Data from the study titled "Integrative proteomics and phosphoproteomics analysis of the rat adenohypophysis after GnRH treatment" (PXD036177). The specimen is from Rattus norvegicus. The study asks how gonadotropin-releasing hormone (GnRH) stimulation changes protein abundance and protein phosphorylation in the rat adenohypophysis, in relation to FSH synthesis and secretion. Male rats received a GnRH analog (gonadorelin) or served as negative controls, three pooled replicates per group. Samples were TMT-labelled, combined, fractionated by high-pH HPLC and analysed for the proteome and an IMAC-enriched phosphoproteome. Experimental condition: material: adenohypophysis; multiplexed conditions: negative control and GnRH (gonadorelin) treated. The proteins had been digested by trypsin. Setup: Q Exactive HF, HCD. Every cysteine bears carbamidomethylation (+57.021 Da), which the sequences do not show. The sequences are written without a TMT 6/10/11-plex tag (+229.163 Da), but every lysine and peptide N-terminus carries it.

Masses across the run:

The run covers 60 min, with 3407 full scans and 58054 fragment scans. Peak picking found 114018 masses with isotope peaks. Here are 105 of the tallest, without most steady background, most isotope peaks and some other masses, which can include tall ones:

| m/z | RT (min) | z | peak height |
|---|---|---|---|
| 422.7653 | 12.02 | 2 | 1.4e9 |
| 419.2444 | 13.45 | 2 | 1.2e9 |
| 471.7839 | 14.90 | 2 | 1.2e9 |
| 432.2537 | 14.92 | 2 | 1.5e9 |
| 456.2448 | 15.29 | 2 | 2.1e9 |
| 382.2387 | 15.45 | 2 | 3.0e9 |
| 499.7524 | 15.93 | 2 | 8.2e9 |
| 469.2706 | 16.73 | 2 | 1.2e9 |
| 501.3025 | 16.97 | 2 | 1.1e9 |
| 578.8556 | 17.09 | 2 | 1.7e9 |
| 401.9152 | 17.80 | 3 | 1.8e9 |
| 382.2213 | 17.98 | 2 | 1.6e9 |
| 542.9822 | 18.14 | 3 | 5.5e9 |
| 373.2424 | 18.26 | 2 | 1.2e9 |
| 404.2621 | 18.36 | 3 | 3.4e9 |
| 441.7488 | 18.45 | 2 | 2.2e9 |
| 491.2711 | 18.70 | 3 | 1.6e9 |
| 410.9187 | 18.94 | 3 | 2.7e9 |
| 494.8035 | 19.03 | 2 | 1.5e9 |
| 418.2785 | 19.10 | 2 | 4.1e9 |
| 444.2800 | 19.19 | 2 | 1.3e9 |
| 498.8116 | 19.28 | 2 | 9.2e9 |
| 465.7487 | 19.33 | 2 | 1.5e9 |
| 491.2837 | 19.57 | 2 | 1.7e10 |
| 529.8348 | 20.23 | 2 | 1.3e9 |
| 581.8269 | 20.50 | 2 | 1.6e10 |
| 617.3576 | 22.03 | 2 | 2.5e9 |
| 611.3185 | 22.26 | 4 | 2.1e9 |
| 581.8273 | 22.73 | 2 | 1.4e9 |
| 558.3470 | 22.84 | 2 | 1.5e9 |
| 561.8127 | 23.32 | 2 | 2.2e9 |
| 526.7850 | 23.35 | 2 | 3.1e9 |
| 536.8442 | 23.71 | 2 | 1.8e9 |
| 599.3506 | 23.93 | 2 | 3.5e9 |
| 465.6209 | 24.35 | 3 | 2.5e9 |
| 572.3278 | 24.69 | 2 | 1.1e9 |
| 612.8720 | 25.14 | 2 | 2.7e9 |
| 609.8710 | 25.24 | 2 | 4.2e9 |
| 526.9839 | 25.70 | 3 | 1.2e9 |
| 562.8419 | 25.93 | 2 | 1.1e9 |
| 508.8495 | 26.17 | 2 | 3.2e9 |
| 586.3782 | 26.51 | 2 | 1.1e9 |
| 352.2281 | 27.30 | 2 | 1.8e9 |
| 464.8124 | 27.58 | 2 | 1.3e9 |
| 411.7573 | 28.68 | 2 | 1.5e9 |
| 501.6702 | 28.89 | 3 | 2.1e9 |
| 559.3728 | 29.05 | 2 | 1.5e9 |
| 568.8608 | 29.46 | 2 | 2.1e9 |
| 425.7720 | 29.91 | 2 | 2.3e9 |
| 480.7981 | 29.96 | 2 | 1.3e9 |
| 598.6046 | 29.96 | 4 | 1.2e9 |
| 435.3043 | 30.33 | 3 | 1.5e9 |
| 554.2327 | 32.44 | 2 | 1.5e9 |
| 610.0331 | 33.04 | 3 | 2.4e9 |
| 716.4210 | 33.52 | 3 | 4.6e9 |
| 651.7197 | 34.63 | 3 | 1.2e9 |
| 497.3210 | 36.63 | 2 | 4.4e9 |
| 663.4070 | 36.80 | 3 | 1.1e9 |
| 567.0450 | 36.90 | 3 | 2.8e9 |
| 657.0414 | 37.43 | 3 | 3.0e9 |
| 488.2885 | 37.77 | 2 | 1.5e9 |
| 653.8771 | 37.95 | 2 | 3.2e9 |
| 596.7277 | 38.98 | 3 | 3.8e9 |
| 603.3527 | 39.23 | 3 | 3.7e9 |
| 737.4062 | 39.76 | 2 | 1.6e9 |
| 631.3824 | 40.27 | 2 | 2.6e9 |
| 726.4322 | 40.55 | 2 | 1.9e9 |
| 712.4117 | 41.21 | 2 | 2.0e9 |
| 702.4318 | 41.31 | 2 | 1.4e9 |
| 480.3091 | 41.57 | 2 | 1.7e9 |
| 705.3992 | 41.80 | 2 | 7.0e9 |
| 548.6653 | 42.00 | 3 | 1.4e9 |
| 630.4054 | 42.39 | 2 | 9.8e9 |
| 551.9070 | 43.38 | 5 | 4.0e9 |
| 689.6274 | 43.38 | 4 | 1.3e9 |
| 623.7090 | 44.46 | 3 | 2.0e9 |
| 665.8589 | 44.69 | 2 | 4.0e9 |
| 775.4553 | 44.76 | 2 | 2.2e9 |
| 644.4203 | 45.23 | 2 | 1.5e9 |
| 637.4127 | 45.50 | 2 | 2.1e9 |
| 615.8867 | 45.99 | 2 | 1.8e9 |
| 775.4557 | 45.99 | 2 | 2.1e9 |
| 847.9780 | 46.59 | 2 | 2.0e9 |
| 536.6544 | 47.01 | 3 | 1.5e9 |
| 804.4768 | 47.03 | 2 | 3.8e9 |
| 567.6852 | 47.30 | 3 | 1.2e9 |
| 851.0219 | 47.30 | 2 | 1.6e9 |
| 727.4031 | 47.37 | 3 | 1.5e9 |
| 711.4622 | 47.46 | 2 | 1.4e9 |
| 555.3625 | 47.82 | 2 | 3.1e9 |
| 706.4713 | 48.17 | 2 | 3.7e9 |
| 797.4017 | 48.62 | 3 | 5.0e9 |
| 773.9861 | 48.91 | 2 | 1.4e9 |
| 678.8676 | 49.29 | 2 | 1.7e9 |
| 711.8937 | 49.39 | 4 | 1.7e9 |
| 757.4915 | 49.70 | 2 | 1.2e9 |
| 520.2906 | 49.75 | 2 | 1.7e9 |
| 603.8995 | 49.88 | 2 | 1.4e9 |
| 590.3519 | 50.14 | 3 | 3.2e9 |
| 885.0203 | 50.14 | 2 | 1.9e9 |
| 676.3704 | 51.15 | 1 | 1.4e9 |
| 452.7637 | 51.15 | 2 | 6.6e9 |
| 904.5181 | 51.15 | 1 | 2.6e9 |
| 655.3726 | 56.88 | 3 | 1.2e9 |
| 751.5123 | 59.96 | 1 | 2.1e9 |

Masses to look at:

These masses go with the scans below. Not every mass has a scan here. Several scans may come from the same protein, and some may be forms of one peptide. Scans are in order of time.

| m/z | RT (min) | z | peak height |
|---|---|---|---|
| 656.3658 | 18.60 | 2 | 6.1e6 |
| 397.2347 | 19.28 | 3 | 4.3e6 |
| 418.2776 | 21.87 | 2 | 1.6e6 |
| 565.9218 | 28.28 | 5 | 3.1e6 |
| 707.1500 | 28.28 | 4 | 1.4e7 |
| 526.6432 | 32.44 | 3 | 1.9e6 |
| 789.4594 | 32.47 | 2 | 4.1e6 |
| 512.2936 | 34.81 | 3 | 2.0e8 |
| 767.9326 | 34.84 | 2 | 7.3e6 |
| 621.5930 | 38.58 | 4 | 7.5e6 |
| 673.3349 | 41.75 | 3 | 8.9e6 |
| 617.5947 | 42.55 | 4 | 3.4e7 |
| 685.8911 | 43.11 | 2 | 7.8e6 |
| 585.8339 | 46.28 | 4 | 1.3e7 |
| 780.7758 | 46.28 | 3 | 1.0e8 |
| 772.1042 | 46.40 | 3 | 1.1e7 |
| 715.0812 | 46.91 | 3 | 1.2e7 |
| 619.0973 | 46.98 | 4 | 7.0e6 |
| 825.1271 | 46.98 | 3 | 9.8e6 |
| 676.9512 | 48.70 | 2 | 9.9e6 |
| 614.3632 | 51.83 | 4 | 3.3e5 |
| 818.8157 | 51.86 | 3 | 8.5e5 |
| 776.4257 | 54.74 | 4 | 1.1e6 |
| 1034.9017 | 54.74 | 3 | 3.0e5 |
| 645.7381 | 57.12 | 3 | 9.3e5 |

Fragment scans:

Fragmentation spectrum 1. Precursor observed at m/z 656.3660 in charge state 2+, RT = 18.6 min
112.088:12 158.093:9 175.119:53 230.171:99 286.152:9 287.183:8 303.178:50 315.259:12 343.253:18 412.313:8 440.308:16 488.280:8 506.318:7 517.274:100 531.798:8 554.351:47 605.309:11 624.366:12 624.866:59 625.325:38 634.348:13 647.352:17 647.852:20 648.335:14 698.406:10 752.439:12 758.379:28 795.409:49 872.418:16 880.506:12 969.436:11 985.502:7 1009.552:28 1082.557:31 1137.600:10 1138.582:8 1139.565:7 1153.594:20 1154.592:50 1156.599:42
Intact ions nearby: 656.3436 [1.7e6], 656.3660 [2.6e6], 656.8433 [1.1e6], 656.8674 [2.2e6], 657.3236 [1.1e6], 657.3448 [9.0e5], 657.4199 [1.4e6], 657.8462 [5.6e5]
Sequences that fit: {"PLNPTQEQR": "near certain, 99%"}
From: Insulin receptor substrate 4 (AABR07040887.1, A0ABK0LYC9)
Labelled peaks: 112.088 is immonium R-NH3, 158.093 is y1-NH3, 175.119 is y1, 230.171 is whole tag, 286.152 is y2-NH3, 303.178 is y2, 412.313 is a2, 440.308 is b2, 554.351 is b3, 647.352 is parent-H2O++, 647.852 is parent-NH3++, 752.439 is b5, 758.379 is y6, 872.418 is y7, 880.506 is b6, 985.502 is y8, 1009.552 is b7, 1137.600 is b8

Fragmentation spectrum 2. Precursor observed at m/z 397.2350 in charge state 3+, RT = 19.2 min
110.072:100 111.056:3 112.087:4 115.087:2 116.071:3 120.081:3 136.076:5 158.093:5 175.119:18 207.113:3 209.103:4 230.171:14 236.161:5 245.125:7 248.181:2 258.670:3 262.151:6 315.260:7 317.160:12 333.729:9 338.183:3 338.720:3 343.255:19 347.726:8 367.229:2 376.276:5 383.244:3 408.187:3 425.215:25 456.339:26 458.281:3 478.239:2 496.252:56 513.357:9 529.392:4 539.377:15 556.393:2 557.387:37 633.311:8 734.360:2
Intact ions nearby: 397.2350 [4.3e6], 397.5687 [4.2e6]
Sequences that fit: {"ILTHAYSR": "near certain, 99%"}
From: Translation initiation factor eIF2B subunit alpha (Eif2b1, Q64270)
Labelled peaks: 110.072 is immonium H, 112.087 is immonium R-NH3, 136.076 is immonium Y, 158.093 is y1-NH3, 175.119 is y1, 209.103 is int HA, 230.171 is whole tag, 245.125 is y2-NH3, 262.151 is y2, 315.260 is a1, 317.160 is y5++, 338.720 is b4-H2O++, 343.255 is b1, 347.726 is b4++, 383.244 is b5++, 408.187 is y3-NH3, 425.215 is y3, 456.339 is b2, 478.239 is y4-H2O, 496.252 is y4, 529.392 is a3, 539.377 is b3-H2O, 557.387 is b3, 633.311 is y5, 734.360 is y6

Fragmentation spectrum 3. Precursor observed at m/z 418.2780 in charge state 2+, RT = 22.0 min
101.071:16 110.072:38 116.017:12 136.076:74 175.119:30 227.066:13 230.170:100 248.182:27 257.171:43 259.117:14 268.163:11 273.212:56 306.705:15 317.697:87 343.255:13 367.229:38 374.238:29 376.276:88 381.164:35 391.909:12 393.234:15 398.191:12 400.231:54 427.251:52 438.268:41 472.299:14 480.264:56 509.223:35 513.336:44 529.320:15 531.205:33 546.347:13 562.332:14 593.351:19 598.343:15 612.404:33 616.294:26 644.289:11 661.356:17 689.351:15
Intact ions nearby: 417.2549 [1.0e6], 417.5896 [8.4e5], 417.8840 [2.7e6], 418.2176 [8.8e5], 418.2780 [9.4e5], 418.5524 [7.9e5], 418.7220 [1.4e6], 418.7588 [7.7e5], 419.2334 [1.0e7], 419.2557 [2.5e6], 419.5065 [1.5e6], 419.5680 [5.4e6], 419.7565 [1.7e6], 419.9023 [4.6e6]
Sequences that fit: no confident match

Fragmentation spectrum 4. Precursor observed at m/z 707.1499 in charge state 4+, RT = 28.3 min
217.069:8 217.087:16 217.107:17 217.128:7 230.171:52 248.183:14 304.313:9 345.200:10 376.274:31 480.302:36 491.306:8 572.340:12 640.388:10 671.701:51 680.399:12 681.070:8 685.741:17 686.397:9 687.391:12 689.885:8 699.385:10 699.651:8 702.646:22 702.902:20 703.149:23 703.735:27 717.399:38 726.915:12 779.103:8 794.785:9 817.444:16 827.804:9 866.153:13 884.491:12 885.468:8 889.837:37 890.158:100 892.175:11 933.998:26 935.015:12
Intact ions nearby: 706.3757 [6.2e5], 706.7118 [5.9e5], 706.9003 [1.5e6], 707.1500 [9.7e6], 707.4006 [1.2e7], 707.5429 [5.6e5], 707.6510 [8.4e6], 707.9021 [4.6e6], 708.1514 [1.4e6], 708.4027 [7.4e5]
Sequences that fit: {"DVASKPSTEGSFSKPEDK": "near certain, 99%"}
From: Insulin receptor substrate 4 (AABR07040887.1, A0ABK0LYC9)
Labelled peaks: 230.171 is whole tag, 345.200 is b1, 376.274 is y1, 480.302 is b5++, 491.306 is y2, 572.340 is b7++, 687.391 is b9++, 689.885 is y8-NH3++, 699.385 is y4-H2O, 702.646 is parent-H2O++++, 702.902 is parent-NH3++++, 703.149 is parent-NH3++++ isotope, 703.735 is b14+++, 717.399 is y4, 726.915 is y9++, 779.103 is b16+++, 794.785 is y16+++, 817.444 is b17+++, 827.804 is y17+++, 885.468 is y12++, 933.998 is y13++

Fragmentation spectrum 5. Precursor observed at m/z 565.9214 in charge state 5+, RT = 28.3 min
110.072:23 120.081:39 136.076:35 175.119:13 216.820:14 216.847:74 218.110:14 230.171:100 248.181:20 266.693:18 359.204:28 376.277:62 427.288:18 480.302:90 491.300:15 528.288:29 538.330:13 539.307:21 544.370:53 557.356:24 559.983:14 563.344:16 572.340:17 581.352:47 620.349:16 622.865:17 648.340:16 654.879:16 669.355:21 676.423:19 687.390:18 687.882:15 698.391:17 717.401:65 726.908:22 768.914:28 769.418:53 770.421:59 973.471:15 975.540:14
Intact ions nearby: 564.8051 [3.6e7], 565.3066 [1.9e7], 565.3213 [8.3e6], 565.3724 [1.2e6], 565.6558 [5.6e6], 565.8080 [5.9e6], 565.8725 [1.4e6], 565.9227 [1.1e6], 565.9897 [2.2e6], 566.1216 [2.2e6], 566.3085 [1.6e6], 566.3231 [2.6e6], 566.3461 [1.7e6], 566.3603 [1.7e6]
The same neutral mass as scan 4, in a different charge state and at about the same time. Recurring here: scan 4's b5++, b7++, b9++, y1, y2, y4 and y9++.
Sequences that fit: {"DVASKPSTEGSFSKPEDK": "near certain, 99%"}
From: Insulin receptor substrate 4 (AABR07040887.1, A0ABK0LYC9)
Labelled peaks: 120.081 is immonium F, 230.171 is whole tag, 359.204 is y4++, 376.277 is y1, 480.302 is b5++, 491.300 is y2, 563.344 is b7-H2O++, 572.340 is b7++, 581.352 is y6++, 620.349 is y3, 622.865 is b8++, 654.879 is y7++, 687.390 is b9++, 698.391 is y8++, 717.401 is y4, 726.908 is y9++

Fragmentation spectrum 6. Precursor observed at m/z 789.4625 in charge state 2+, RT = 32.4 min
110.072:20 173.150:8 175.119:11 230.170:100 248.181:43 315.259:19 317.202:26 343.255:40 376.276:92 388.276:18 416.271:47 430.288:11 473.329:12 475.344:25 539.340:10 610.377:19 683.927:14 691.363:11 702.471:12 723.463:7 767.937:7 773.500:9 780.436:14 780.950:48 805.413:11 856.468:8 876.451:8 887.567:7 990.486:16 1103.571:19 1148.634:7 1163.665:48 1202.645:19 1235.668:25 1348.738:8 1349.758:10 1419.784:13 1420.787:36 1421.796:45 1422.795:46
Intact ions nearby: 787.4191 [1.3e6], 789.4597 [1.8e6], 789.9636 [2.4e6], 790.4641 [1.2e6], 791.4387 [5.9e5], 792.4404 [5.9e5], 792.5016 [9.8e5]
Sequences that fit: {"ISCTNANLVK": "near certain, 99%"}
From: Complement C5 (C5, P08650)
Labelled peaks: 230.170 is whole tag, 315.259 is a1, 343.255 is b1, 376.276 is y1, 430.288 is b2, 475.344 is y2, 691.363 is b4, 702.471 is y4, 773.500 is y5, 780.950 is parent-NH3++, 805.413 is b5, 876.451 is b6, 887.567 is y6, 990.486 is b7, 1103.571 is b8, 1148.634 is y8, 1202.645 is b9, 1235.668 is y9

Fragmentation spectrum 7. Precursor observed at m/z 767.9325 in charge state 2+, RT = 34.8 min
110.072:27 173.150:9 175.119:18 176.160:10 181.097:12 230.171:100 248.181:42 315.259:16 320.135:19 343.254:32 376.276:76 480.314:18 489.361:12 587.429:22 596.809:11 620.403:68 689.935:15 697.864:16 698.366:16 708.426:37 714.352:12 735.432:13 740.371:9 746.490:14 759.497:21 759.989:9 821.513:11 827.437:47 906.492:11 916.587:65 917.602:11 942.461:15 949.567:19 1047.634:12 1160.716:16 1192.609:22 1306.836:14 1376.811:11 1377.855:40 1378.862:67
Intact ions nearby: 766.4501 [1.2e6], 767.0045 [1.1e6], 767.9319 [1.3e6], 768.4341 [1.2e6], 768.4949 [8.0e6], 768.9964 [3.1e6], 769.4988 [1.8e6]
Sequences that fit: {"IHIDLPNEQAR": "near certain, 99%"}
From: 26S proteasome regulatory subunit 10B (Psmc6, A6KDZ6)
Labelled peaks: 110.072 is immonium H, 175.119 is y1, 230.171 is whole tag, 315.259 is a1, 343.254 is b1, 480.314 is b2, 596.809 is y10++, 708.426 is b4, 714.352 is y6, 821.513 is b5, 827.437 is y7, 942.461 is y8, 1192.609 is y10
Likely co-fragmented peptide: KTLDMIK [z=2] - 376.276 is y1, 489.361 is y2, 620.403 is y3, 735.432 is y4, 916.587 is b4, 949.567 is y6, 1047.634 is b5, 1160.716 is b6

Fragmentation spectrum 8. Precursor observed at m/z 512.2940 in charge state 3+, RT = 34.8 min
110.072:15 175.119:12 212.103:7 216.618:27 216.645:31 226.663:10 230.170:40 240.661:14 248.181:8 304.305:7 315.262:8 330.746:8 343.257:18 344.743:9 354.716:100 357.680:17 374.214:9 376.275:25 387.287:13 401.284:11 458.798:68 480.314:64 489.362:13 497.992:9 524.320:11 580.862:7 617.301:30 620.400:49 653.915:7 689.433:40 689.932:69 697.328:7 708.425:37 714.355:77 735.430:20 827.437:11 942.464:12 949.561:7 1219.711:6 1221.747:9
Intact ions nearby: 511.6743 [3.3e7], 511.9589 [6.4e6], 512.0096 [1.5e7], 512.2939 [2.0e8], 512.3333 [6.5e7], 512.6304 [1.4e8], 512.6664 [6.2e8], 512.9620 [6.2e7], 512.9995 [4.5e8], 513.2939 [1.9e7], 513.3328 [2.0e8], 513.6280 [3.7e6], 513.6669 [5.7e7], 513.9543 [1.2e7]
The same neutral mass as scan 7, at another charge and at about the same time. Recurring here: scan 7's b1, b2, b4, y1, y6, y7 and y8.
Sequences that fit: {"IHIDLPNEQAR": "very likely, 90%"}
From: 26S proteasome regulatory subunit 10B (Psmc6, A6KDZ6)
Labelled peaks: 110.072 is immonium H, 175.119 is y1, 212.103 is int PN, 230.170 is whole tag, 240.661 is b2++, 315.262 is a1, 343.257 is b1, 354.716 is b4++, 357.680 is y6++, 374.214 is y3, 480.314 is b2, 617.301 is y5, 697.328 is y6-NH3, 708.425 is b4, 714.355 is y6, 827.437 is y7, 942.464 is y8

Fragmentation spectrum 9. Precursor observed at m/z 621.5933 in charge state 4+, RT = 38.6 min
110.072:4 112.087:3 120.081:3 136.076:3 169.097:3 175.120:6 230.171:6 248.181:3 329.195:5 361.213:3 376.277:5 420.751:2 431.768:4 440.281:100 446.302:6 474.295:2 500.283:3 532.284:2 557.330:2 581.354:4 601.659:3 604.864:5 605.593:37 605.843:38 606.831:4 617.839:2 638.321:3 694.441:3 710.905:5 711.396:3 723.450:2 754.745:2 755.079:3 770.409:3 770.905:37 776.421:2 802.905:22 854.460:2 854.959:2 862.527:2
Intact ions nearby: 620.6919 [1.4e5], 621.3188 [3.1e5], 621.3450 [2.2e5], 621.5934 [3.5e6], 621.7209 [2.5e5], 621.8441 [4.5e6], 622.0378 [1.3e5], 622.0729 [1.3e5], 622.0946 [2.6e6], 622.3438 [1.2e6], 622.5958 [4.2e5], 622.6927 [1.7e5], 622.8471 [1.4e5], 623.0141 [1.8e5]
Sequences that fit: {"MIM[Oxidation]ATNRPDTLDPALLRPGR": "very likely, 90%"}
From: 26S proteasome regulatory subunit 10B (Psmc6, A6KDZ6)
Labelled peaks: 112.087 is immonium R-NH3, 169.097 is int PA, 175.120 is y1, 230.171 is whole tag, 329.195 is y3, 361.213 is b1, 431.768 is y8-NH3++, 440.281 is y8++, 446.302 is a2, 474.295 is b2, 532.284 is b7++, 557.330 is b3-CH4SO, 581.354 is y5-NH3, 604.864 is y11++, 605.593 is parent-CH4SO++++, 605.843 is parent-CH4SO++++ isotope, 638.321 is b9++, 694.441 is y6-NH3, 710.905 is y13++, 770.409 is b19+++, 802.905 is b12++, 862.527 is y8-NH3

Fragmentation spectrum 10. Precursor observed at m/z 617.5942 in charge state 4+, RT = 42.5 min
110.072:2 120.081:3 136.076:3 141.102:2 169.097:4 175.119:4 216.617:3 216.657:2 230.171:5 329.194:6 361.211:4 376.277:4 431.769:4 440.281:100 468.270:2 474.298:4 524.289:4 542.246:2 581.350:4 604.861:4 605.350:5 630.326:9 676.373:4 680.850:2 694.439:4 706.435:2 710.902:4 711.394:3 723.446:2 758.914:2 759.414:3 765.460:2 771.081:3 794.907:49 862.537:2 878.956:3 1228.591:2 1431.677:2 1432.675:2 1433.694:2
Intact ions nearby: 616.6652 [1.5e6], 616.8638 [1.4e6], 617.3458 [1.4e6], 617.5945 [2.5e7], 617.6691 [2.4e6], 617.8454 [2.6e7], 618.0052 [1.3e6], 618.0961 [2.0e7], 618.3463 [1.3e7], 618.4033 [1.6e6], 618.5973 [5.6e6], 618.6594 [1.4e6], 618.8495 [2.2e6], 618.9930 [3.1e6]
Against scan 9, the neutral mass is about 16.00 Da lighter. Recurring here: scan 9's b1, b2, y1, y3, y8++, y11++ and y13++. Shifted by that mass, divided by the ion's charge: scan 9's b7++ to 524.289, b9++ to 630.326, b12++ to 794.907.
Sequences that fit: {"MIMATNRPDTLDPALLRPGR": "near certain, 99%"}
From: 26S proteasome regulatory subunit 10B (Psmc6, A6KDZ6)
Labelled peaks: 141.102 is int PA-CO, 169.097 is int PA, 175.119 is y1, 230.171 is whole tag, 329.194 is y3, 361.211 is b1, 431.769 is y8-NH3++, 440.281 is y8++, 468.270 is y4-NH3, 474.298 is b2, 524.289 is b7++, 542.246 is int PDTLD, 581.350 is y5-NH3, 604.861 is y11++, 630.326 is b9++, 676.373 is b4, 680.850 is b10++, 694.439 is y6-NH3, 710.902 is y13++, 759.414 is b5-H2O, 794.907 is b12++, 862.537 is y8-NH3, 878.956 is b14++

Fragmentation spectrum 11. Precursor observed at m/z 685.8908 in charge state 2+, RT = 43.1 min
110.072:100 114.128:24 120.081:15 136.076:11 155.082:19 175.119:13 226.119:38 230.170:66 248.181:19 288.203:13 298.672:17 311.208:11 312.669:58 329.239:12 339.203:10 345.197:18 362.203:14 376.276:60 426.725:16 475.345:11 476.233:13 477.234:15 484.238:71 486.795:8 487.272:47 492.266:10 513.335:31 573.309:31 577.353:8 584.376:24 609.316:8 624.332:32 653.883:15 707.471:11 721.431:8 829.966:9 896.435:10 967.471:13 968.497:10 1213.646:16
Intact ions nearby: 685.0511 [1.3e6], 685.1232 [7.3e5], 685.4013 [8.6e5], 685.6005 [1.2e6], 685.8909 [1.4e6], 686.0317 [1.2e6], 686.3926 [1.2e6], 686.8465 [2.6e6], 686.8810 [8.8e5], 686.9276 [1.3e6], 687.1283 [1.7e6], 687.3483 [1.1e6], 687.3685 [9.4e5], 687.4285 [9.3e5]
Sequences that fit: {"DFFQEVK": "very likely, 90%"}
From: Thioredoxin domain-containing protein 9 (Txndc9, Q8K581)
Labelled peaks: 120.081 is immonium F, 230.170 is whole tag, 345.197 is b1, 376.276 is y1, 475.345 is y2, 492.266 is b2, 896.435 is b5

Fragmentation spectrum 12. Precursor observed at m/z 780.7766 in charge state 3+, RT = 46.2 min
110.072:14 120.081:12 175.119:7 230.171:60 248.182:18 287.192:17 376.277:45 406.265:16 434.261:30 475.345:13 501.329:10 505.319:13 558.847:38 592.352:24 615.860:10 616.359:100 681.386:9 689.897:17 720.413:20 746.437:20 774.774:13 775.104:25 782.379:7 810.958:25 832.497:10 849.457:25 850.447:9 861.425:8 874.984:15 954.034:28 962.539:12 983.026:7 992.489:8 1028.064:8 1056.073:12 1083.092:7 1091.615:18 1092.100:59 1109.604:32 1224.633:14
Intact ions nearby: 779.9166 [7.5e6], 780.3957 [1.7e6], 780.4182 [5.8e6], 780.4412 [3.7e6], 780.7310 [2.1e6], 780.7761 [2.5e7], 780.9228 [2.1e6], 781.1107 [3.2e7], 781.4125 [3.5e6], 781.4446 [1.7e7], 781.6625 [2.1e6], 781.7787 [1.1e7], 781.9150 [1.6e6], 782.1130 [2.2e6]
Sequences that fit: {"GFPIKDDFLEQSEK": "near certain, 99%"}
From: Serpin family F member 2 (Serpinf2, A0A8I6AQI7)
Labelled peaks: 120.081 is immonium F, 230.171 is whole tag, 287.192 is b1, 376.277 is y1, 406.265 is a2, 434.261 is b2, 501.329 is b5++, 505.319 is y2, 558.847 is b6++, 592.352 is y3, 616.359 is b7++, 681.386 is b8-NH3++, 689.897 is b8++, 720.413 is y4, 746.437 is b9++, 774.774 is parent-H2O+++, 775.104 is parent-NH3+++, 810.958 is b10++, 849.457 is y5, 874.984 is b11++, 954.034 is y12++, 962.539 is y6, 983.026 is b13++, 1109.604 is y7, 1224.633 is y8

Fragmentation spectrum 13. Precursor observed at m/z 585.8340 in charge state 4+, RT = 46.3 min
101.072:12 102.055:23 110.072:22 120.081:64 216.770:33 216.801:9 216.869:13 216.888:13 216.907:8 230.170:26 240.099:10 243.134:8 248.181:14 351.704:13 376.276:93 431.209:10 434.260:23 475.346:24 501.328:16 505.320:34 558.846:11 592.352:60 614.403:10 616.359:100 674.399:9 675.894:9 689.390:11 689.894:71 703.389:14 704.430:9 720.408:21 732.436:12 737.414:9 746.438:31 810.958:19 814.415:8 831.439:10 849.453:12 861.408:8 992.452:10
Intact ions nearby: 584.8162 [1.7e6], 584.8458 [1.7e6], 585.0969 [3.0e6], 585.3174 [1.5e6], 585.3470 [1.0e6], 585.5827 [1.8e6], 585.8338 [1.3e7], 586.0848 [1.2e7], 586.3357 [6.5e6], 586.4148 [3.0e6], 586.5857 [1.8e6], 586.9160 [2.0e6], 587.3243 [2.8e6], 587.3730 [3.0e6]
The same neutral mass as scan 12, at another charge and at about the same time. The peaks in common include that scan's b8++, b9++, b10++, y1, y2, y3, y4 and y5.
Sequences that fit: {"GFPIKDDFLEQSEK": "near certain, 99%"}
From: Serpin family F member 2 (Serpinf2, A0A8I6AQI7)
Labelled peaks: 101.072 is immonium Q, 102.055 is immonium E, 120.081 is immonium F, 230.170 is whole tag, 243.134 is int LE, 351.704 is y4-H2O++, 376.276 is y1, 434.260 is b2, 501.328 is b5++, 505.320 is y2, 558.846 is b6++, 592.352 is y3, 616.359 is b7++, 689.894 is b8++, 703.389 is y4-NH3, 720.408 is y4, 746.438 is b9++, 810.958 is b10++, 831.439 is y5-H2O, 849.453 is y5

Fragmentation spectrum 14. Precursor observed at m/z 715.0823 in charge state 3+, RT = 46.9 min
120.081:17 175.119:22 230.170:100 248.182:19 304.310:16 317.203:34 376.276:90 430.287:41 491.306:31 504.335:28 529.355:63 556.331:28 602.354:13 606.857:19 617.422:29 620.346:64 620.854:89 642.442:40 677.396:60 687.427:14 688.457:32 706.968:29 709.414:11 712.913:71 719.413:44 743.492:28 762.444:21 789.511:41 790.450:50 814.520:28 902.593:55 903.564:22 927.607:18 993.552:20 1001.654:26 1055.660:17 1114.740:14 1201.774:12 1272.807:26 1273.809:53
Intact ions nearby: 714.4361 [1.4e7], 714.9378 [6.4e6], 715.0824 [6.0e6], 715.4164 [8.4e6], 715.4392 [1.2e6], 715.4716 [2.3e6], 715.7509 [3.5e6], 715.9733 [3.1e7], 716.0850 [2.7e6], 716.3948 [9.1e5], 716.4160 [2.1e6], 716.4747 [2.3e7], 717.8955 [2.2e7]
Sequences that fit: {"KTFFEELAVEDK": "near certain, 99%"}
From: ATP-binding cassette sub-family F member 1 (Abcf1, Q6MG08)
Labelled peaks: 120.081 is immonium F, 230.170 is whole tag, 376.276 is y1, 491.306 is y2, 556.331 is b5++, 620.346 is y3, 620.854 is b6++, 677.396 is b7++, 712.913 is b8++, 719.413 is y4, 762.444 is b9++, 790.450 is y5
Likely co-fragmented peptide: SLVLTALQK [z=2] - 430.287 is b2, 504.335 is y2, 529.355 is b3, 617.422 is y3, 642.442 is b4, 688.457 is y4, 743.492 is b5, 814.520 is b6, 902.593 is y6, 927.607 is b7, 1001.654 is y7, 1055.660 is b8, 1114.740 is y8

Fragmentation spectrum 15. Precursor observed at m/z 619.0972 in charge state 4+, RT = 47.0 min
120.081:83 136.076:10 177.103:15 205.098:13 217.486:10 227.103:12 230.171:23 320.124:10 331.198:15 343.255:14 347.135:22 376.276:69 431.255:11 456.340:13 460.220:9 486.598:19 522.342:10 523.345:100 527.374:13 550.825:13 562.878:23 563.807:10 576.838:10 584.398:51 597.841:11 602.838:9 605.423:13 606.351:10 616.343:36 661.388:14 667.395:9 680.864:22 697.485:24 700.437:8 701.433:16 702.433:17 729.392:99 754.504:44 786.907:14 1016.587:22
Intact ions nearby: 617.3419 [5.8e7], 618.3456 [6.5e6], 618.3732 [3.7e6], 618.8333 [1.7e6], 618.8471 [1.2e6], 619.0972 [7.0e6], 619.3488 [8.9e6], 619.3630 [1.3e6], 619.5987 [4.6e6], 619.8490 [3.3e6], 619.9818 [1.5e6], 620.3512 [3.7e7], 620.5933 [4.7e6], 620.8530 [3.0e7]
Sequences that fit: {"ILAGLGFDPEMQNRPTQK": "near certain, 99%"}
From: ATP-binding cassette sub-family F member 1 (Abcf1, Q6MG08)
Labelled peaks: 120.081 is immonium F, 177.103 is int GF-CO, 205.098 is int GF, 227.103 is int PE, 230.171 is whole tag, 320.124 is int GFD, 343.255 is b1, 376.276 is y1, 456.340 is b2, 486.598 is y10+++, 527.374 is b3, 550.825 is y7++, 584.398 is b4, 616.343 is y8++, 680.864 is y9++, 697.485 is b5, 702.433 is y4, 729.392 is y10++, 754.504 is b6, 786.907 is y11++, 1016.587 is b8

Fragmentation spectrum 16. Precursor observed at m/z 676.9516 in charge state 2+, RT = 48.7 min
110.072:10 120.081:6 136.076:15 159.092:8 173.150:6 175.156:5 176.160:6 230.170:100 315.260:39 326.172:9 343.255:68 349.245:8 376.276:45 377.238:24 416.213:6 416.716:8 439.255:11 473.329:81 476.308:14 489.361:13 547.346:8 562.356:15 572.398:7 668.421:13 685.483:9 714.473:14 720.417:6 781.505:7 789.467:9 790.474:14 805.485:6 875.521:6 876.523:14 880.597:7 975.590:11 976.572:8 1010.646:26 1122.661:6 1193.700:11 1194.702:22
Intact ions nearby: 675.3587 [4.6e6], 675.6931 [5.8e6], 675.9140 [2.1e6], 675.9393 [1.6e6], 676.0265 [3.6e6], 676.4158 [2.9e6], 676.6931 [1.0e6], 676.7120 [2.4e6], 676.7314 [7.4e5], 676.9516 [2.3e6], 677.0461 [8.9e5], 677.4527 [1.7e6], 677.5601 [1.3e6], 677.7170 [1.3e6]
Sequences that fit: {"IPLDLVPK": "near certain, 99%"}
From: Complement C5 (C5, P08650)
Labelled peaks: 230.170 is whole tag, 315.260 is a1, 326.172 is int PLD, 343.255 is b1, 376.276 is y1, 439.255 is int PLDL, 473.329 is y2, 572.398 is y3, 668.421 is b4, 685.483 is y4, 781.505 is b5, 1010.646 is y7

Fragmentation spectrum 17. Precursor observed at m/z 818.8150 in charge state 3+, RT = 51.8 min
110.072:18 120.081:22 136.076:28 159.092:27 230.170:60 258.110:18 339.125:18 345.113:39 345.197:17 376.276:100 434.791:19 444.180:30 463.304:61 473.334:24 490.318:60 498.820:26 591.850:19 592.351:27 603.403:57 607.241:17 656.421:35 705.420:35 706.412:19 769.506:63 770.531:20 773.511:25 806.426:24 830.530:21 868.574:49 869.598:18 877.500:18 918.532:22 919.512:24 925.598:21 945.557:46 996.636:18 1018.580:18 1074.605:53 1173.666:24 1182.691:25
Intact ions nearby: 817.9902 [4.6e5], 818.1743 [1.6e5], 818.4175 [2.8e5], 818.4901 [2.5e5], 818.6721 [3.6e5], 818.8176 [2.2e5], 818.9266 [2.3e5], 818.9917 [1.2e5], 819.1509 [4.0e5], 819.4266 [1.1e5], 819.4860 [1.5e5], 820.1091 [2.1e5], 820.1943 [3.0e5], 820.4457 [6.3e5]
Sequences that fit: {"VDLVIVGAEGVVEN[Deamidated]GGIINK": "near certain, 99%"}
From: Translation initiation factor eIF2B subunit alpha (Eif2b1, Q64270)
Labelled peaks: 230.170 is whole tag, 258.110 is int GAE, 376.276 is y1, 490.318 is y2, 603.403 is y3, 656.421 is b4, 769.506 is b5, 773.511 is y5, 830.530 is y6, 868.574 is b6, 925.598 is b7, 945.557 is y7, 996.636 is b8, 1074.605 is y8, 1173.666 is y9, 1182.691 is b10

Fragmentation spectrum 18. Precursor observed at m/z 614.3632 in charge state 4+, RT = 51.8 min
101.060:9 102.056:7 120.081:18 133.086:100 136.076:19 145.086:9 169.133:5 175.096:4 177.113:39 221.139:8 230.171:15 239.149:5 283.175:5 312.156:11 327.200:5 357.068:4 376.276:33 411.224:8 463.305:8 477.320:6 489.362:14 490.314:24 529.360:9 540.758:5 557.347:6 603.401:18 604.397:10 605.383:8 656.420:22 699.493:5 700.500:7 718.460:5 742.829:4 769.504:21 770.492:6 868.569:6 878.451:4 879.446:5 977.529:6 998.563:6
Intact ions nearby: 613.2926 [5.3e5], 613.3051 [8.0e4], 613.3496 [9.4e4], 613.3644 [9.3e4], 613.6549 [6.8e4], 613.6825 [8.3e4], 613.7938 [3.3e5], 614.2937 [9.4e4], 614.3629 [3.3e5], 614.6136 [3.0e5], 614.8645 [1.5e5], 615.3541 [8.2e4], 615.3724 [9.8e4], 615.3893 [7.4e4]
Same neutral mass as scan 17, in a different charge state and at about the same time. The peaks in common include that scan's b4, b5, b6, y1, y2 and y3.
Sequences that fit: {"VDLVIVGAEGVVEN[Deamidated]GGIINK": "very likely, 90%"}
From: Translation initiation factor eIF2B subunit alpha (Eif2b1, Q64270)
Labelled peaks: 102.056 is immonium E, 230.171 is whole tag, 376.276 is y1, 490.314 is y2, 529.360 is a3, 557.347 is b3, 603.401 is y3, 656.420 is b4, 769.504 is b5, 868.569 is b6

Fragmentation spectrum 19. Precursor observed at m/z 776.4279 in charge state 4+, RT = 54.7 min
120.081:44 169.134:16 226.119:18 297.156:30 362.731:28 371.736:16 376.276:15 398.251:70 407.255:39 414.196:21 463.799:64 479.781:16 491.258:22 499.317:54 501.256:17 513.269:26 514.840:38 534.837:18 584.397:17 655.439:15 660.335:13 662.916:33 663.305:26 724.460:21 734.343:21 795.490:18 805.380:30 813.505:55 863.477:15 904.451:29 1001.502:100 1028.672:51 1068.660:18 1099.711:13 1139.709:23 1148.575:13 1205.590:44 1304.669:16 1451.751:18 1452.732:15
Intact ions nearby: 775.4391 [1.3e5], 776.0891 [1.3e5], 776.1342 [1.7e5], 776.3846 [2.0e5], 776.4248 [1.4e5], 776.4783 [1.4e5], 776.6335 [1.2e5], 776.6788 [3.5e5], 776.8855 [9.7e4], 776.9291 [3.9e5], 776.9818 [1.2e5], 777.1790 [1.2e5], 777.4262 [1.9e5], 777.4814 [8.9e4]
Sequences that fit: {"ALAVASALAAAPSTGAVFVGFPVAAGDSASAR": "very likely, 90%"}
From: Insulin receptor substrate 4 (AABR07040887.1, A0ABK0LYC9)
Labelled peaks: 120.081 is immonium F, 414.196 is int PSTGA, 491.258 is y5, 501.256 is y11++, 513.269 is int PSTGAV, 584.397 is b4, 655.439 is b5, 663.305 is y7, 724.460 is b6-H2O, 734.343 is y8, 795.490 is b7-H2O, 805.380 is y9, 813.505 is b7, 904.451 is y10, 1001.502 is y11, 1068.660 is b10, 1139.709 is b11, 1148.575 is y12, 1205.590 is y13, 1304.669 is y14, 1451.751 is y15

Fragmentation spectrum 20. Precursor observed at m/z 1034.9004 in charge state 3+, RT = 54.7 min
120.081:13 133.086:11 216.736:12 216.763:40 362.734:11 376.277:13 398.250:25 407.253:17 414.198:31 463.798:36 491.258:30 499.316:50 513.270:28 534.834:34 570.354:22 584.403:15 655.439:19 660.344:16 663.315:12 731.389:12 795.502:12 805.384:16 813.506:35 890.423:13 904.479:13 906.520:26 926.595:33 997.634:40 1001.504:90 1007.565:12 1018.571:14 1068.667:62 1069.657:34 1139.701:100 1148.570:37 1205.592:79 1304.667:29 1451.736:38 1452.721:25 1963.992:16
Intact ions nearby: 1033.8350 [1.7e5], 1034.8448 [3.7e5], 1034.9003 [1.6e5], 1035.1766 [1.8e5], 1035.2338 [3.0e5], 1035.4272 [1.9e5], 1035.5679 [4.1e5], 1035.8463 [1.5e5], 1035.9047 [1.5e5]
Same neutral mass as scan 19, at another charge and at about the same time. The peaks in common include scan 19's y5, y7, y9, y11, y12, y13, y14 and y15.
Sequences that fit: {"ALAVASALAAAPSTGAVFVGFPVAAGDSASAR": "very likely, 90%"}
From: Insulin receptor substrate 4 (AABR07040887.1, A0ABK0LYC9)
Labelled peaks: 120.081 is immonium F, 414.198 is int PSTGA, 491.258 is y5, 513.270 is int PSTGAV, 584.403 is b4, 655.439 is b5, 663.315 is y7, 795.502 is b7-H2O, 805.384 is y9, 813.506 is b7, 926.595 is b8, 997.634 is b9, 1001.504 is y11, 1068.667 is b10, 1139.701 is b11, 1148.570 is y12, 1205.592 is y13, 1304.667 is y14, 1451.736 is y15, 1963.992 is y21

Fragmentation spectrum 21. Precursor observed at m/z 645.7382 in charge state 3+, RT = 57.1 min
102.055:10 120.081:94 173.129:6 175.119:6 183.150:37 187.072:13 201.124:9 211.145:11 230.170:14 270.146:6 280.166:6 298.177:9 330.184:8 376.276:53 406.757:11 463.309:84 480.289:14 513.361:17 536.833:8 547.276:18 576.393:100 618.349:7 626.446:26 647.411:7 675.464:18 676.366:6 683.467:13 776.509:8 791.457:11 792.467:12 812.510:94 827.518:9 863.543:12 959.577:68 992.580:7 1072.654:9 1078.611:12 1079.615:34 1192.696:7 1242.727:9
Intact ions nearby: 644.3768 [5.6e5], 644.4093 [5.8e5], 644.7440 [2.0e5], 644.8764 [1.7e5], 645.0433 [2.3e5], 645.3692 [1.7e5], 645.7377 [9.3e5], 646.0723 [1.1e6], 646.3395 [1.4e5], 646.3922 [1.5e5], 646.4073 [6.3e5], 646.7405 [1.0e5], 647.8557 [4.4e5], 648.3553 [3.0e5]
Sequences that fit: {"GLLIGEFLSTVLSK": "near certain, 99%"}
From: Complement C5 (C5, P08650)
Labelled peaks: 102.055 is immonium E, 120.081 is immonium F, 173.129 is int LS-CO, 187.072 is int GE, 201.124 is int LS, 230.170 is whole tag, 376.276 is y1, 463.309 is y2, 513.361 is b3, 576.393 is y3, 626.446 is b4, 675.464 is y4, 683.467 is b5, 776.509 is y5, 812.510 is b6, 863.543 is y6, 959.577 is b7, 1072.654 is b8, 1242.727 is b10-H2O

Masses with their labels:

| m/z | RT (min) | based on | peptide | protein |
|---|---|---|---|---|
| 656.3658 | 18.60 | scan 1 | PLNPTQEQR | Insulin receptor substrate 4 (A0ABK0LYC9) |
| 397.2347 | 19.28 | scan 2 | ILTHAYSR | Eif2b1 |
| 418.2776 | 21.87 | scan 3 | not assigned | - |
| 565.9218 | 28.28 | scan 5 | DVASKPSTEGSFSKPEDK | Insulin receptor substrate 4 (A0ABK0LYC9) |
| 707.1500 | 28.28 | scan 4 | DVASKPSTEGSFSKPEDK | Insulin receptor substrate 4 (A0ABK0LYC9) |
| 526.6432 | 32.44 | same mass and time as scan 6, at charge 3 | ISCTNANLVK | C5 |
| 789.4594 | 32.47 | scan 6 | ISCTNANLVK | C5 |
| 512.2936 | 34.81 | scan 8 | IHIDLPNEQAR | Psmc6 |
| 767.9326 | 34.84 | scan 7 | IHIDLPNEQAR | Psmc6 |
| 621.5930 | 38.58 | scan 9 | MIM[Oxidation]ATNRPDTLDPALLRPGR | Psmc6 |
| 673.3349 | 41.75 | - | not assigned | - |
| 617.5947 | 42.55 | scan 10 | MIMATNRPDTLDPALLRPGR | Psmc6 |
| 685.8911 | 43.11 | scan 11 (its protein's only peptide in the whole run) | DFFQEVK | Txndc9 (rests on one peptide) |
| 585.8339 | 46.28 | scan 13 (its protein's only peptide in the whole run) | GFPIKDDFLEQSEK | Serpinf2 (rests on one peptide) |
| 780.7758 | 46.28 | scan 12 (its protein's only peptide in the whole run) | GFPIKDDFLEQSEK | Serpinf2 (rests on one peptide) |
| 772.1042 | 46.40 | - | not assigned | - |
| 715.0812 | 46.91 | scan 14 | KTFFEELAVEDK | Abcf1 |
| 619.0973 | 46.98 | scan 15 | ILAGLGFDPEMQNRPTQK | Abcf1 |
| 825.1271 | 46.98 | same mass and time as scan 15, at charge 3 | ILAGLGFDPEMQNRPTQK | Abcf1 |
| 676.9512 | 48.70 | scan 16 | IPLDLVPK | C5 |
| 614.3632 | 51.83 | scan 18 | VDLVIVGAEGVVEN[Deamidated]GGIINK | Eif2b1 |
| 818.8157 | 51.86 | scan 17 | VDLVIVGAEGVVEN[Deamidated]GGIINK | Eif2b1 |
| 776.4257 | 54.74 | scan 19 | ALAVASALAAAPSTGAVFVGFPVAAGDSASAR | Insulin receptor substrate 4 (A0ABK0LYC9) |
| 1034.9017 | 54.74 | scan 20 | ALAVASALAAAPSTGAVFVGFPVAAGDSASAR | Insulin receptor substrate 4 (A0ABK0LYC9) |
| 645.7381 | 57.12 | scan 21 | GLLIGEFLSTVLSK | C5 |

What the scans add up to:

- Scans 1, 4, 5, 19 and 20: 3 peptides of Insulin receptor substrate 4 (AABR07040887.1, A0ABK0LYC9). These scans cover residues 782-799, 834-842 and 1058-1089 of its 1177 residues.
- Scans 2, 17 and 18: 2 peptides of Translation initiation factor eIF2B subunit alpha (Eif2b1, Q64270). These scans cover residues 125-132 and 190-209 of its 305 residues.
- Scans 6, 16 and 21: 3 peptides of Complement C5 (C5, P08650). These scans cover residues 967-974, 985-998 and 1608-1617 of its 1681 residues.
- Scans 7, 8, 9 and 10: 2 peptides of 26S proteasome regulatory subunit 10B (Psmc6, A6KDZ6). These scans cover residues 289-308 and 313-323 of its 403 residues.
- Scans 14 and 15: 2 peptides of ATP-binding cassette sub-family F member 1 (Abcf1, Q6MG08). These scans cover residues 39-50 and 428-445 of its 839 residues.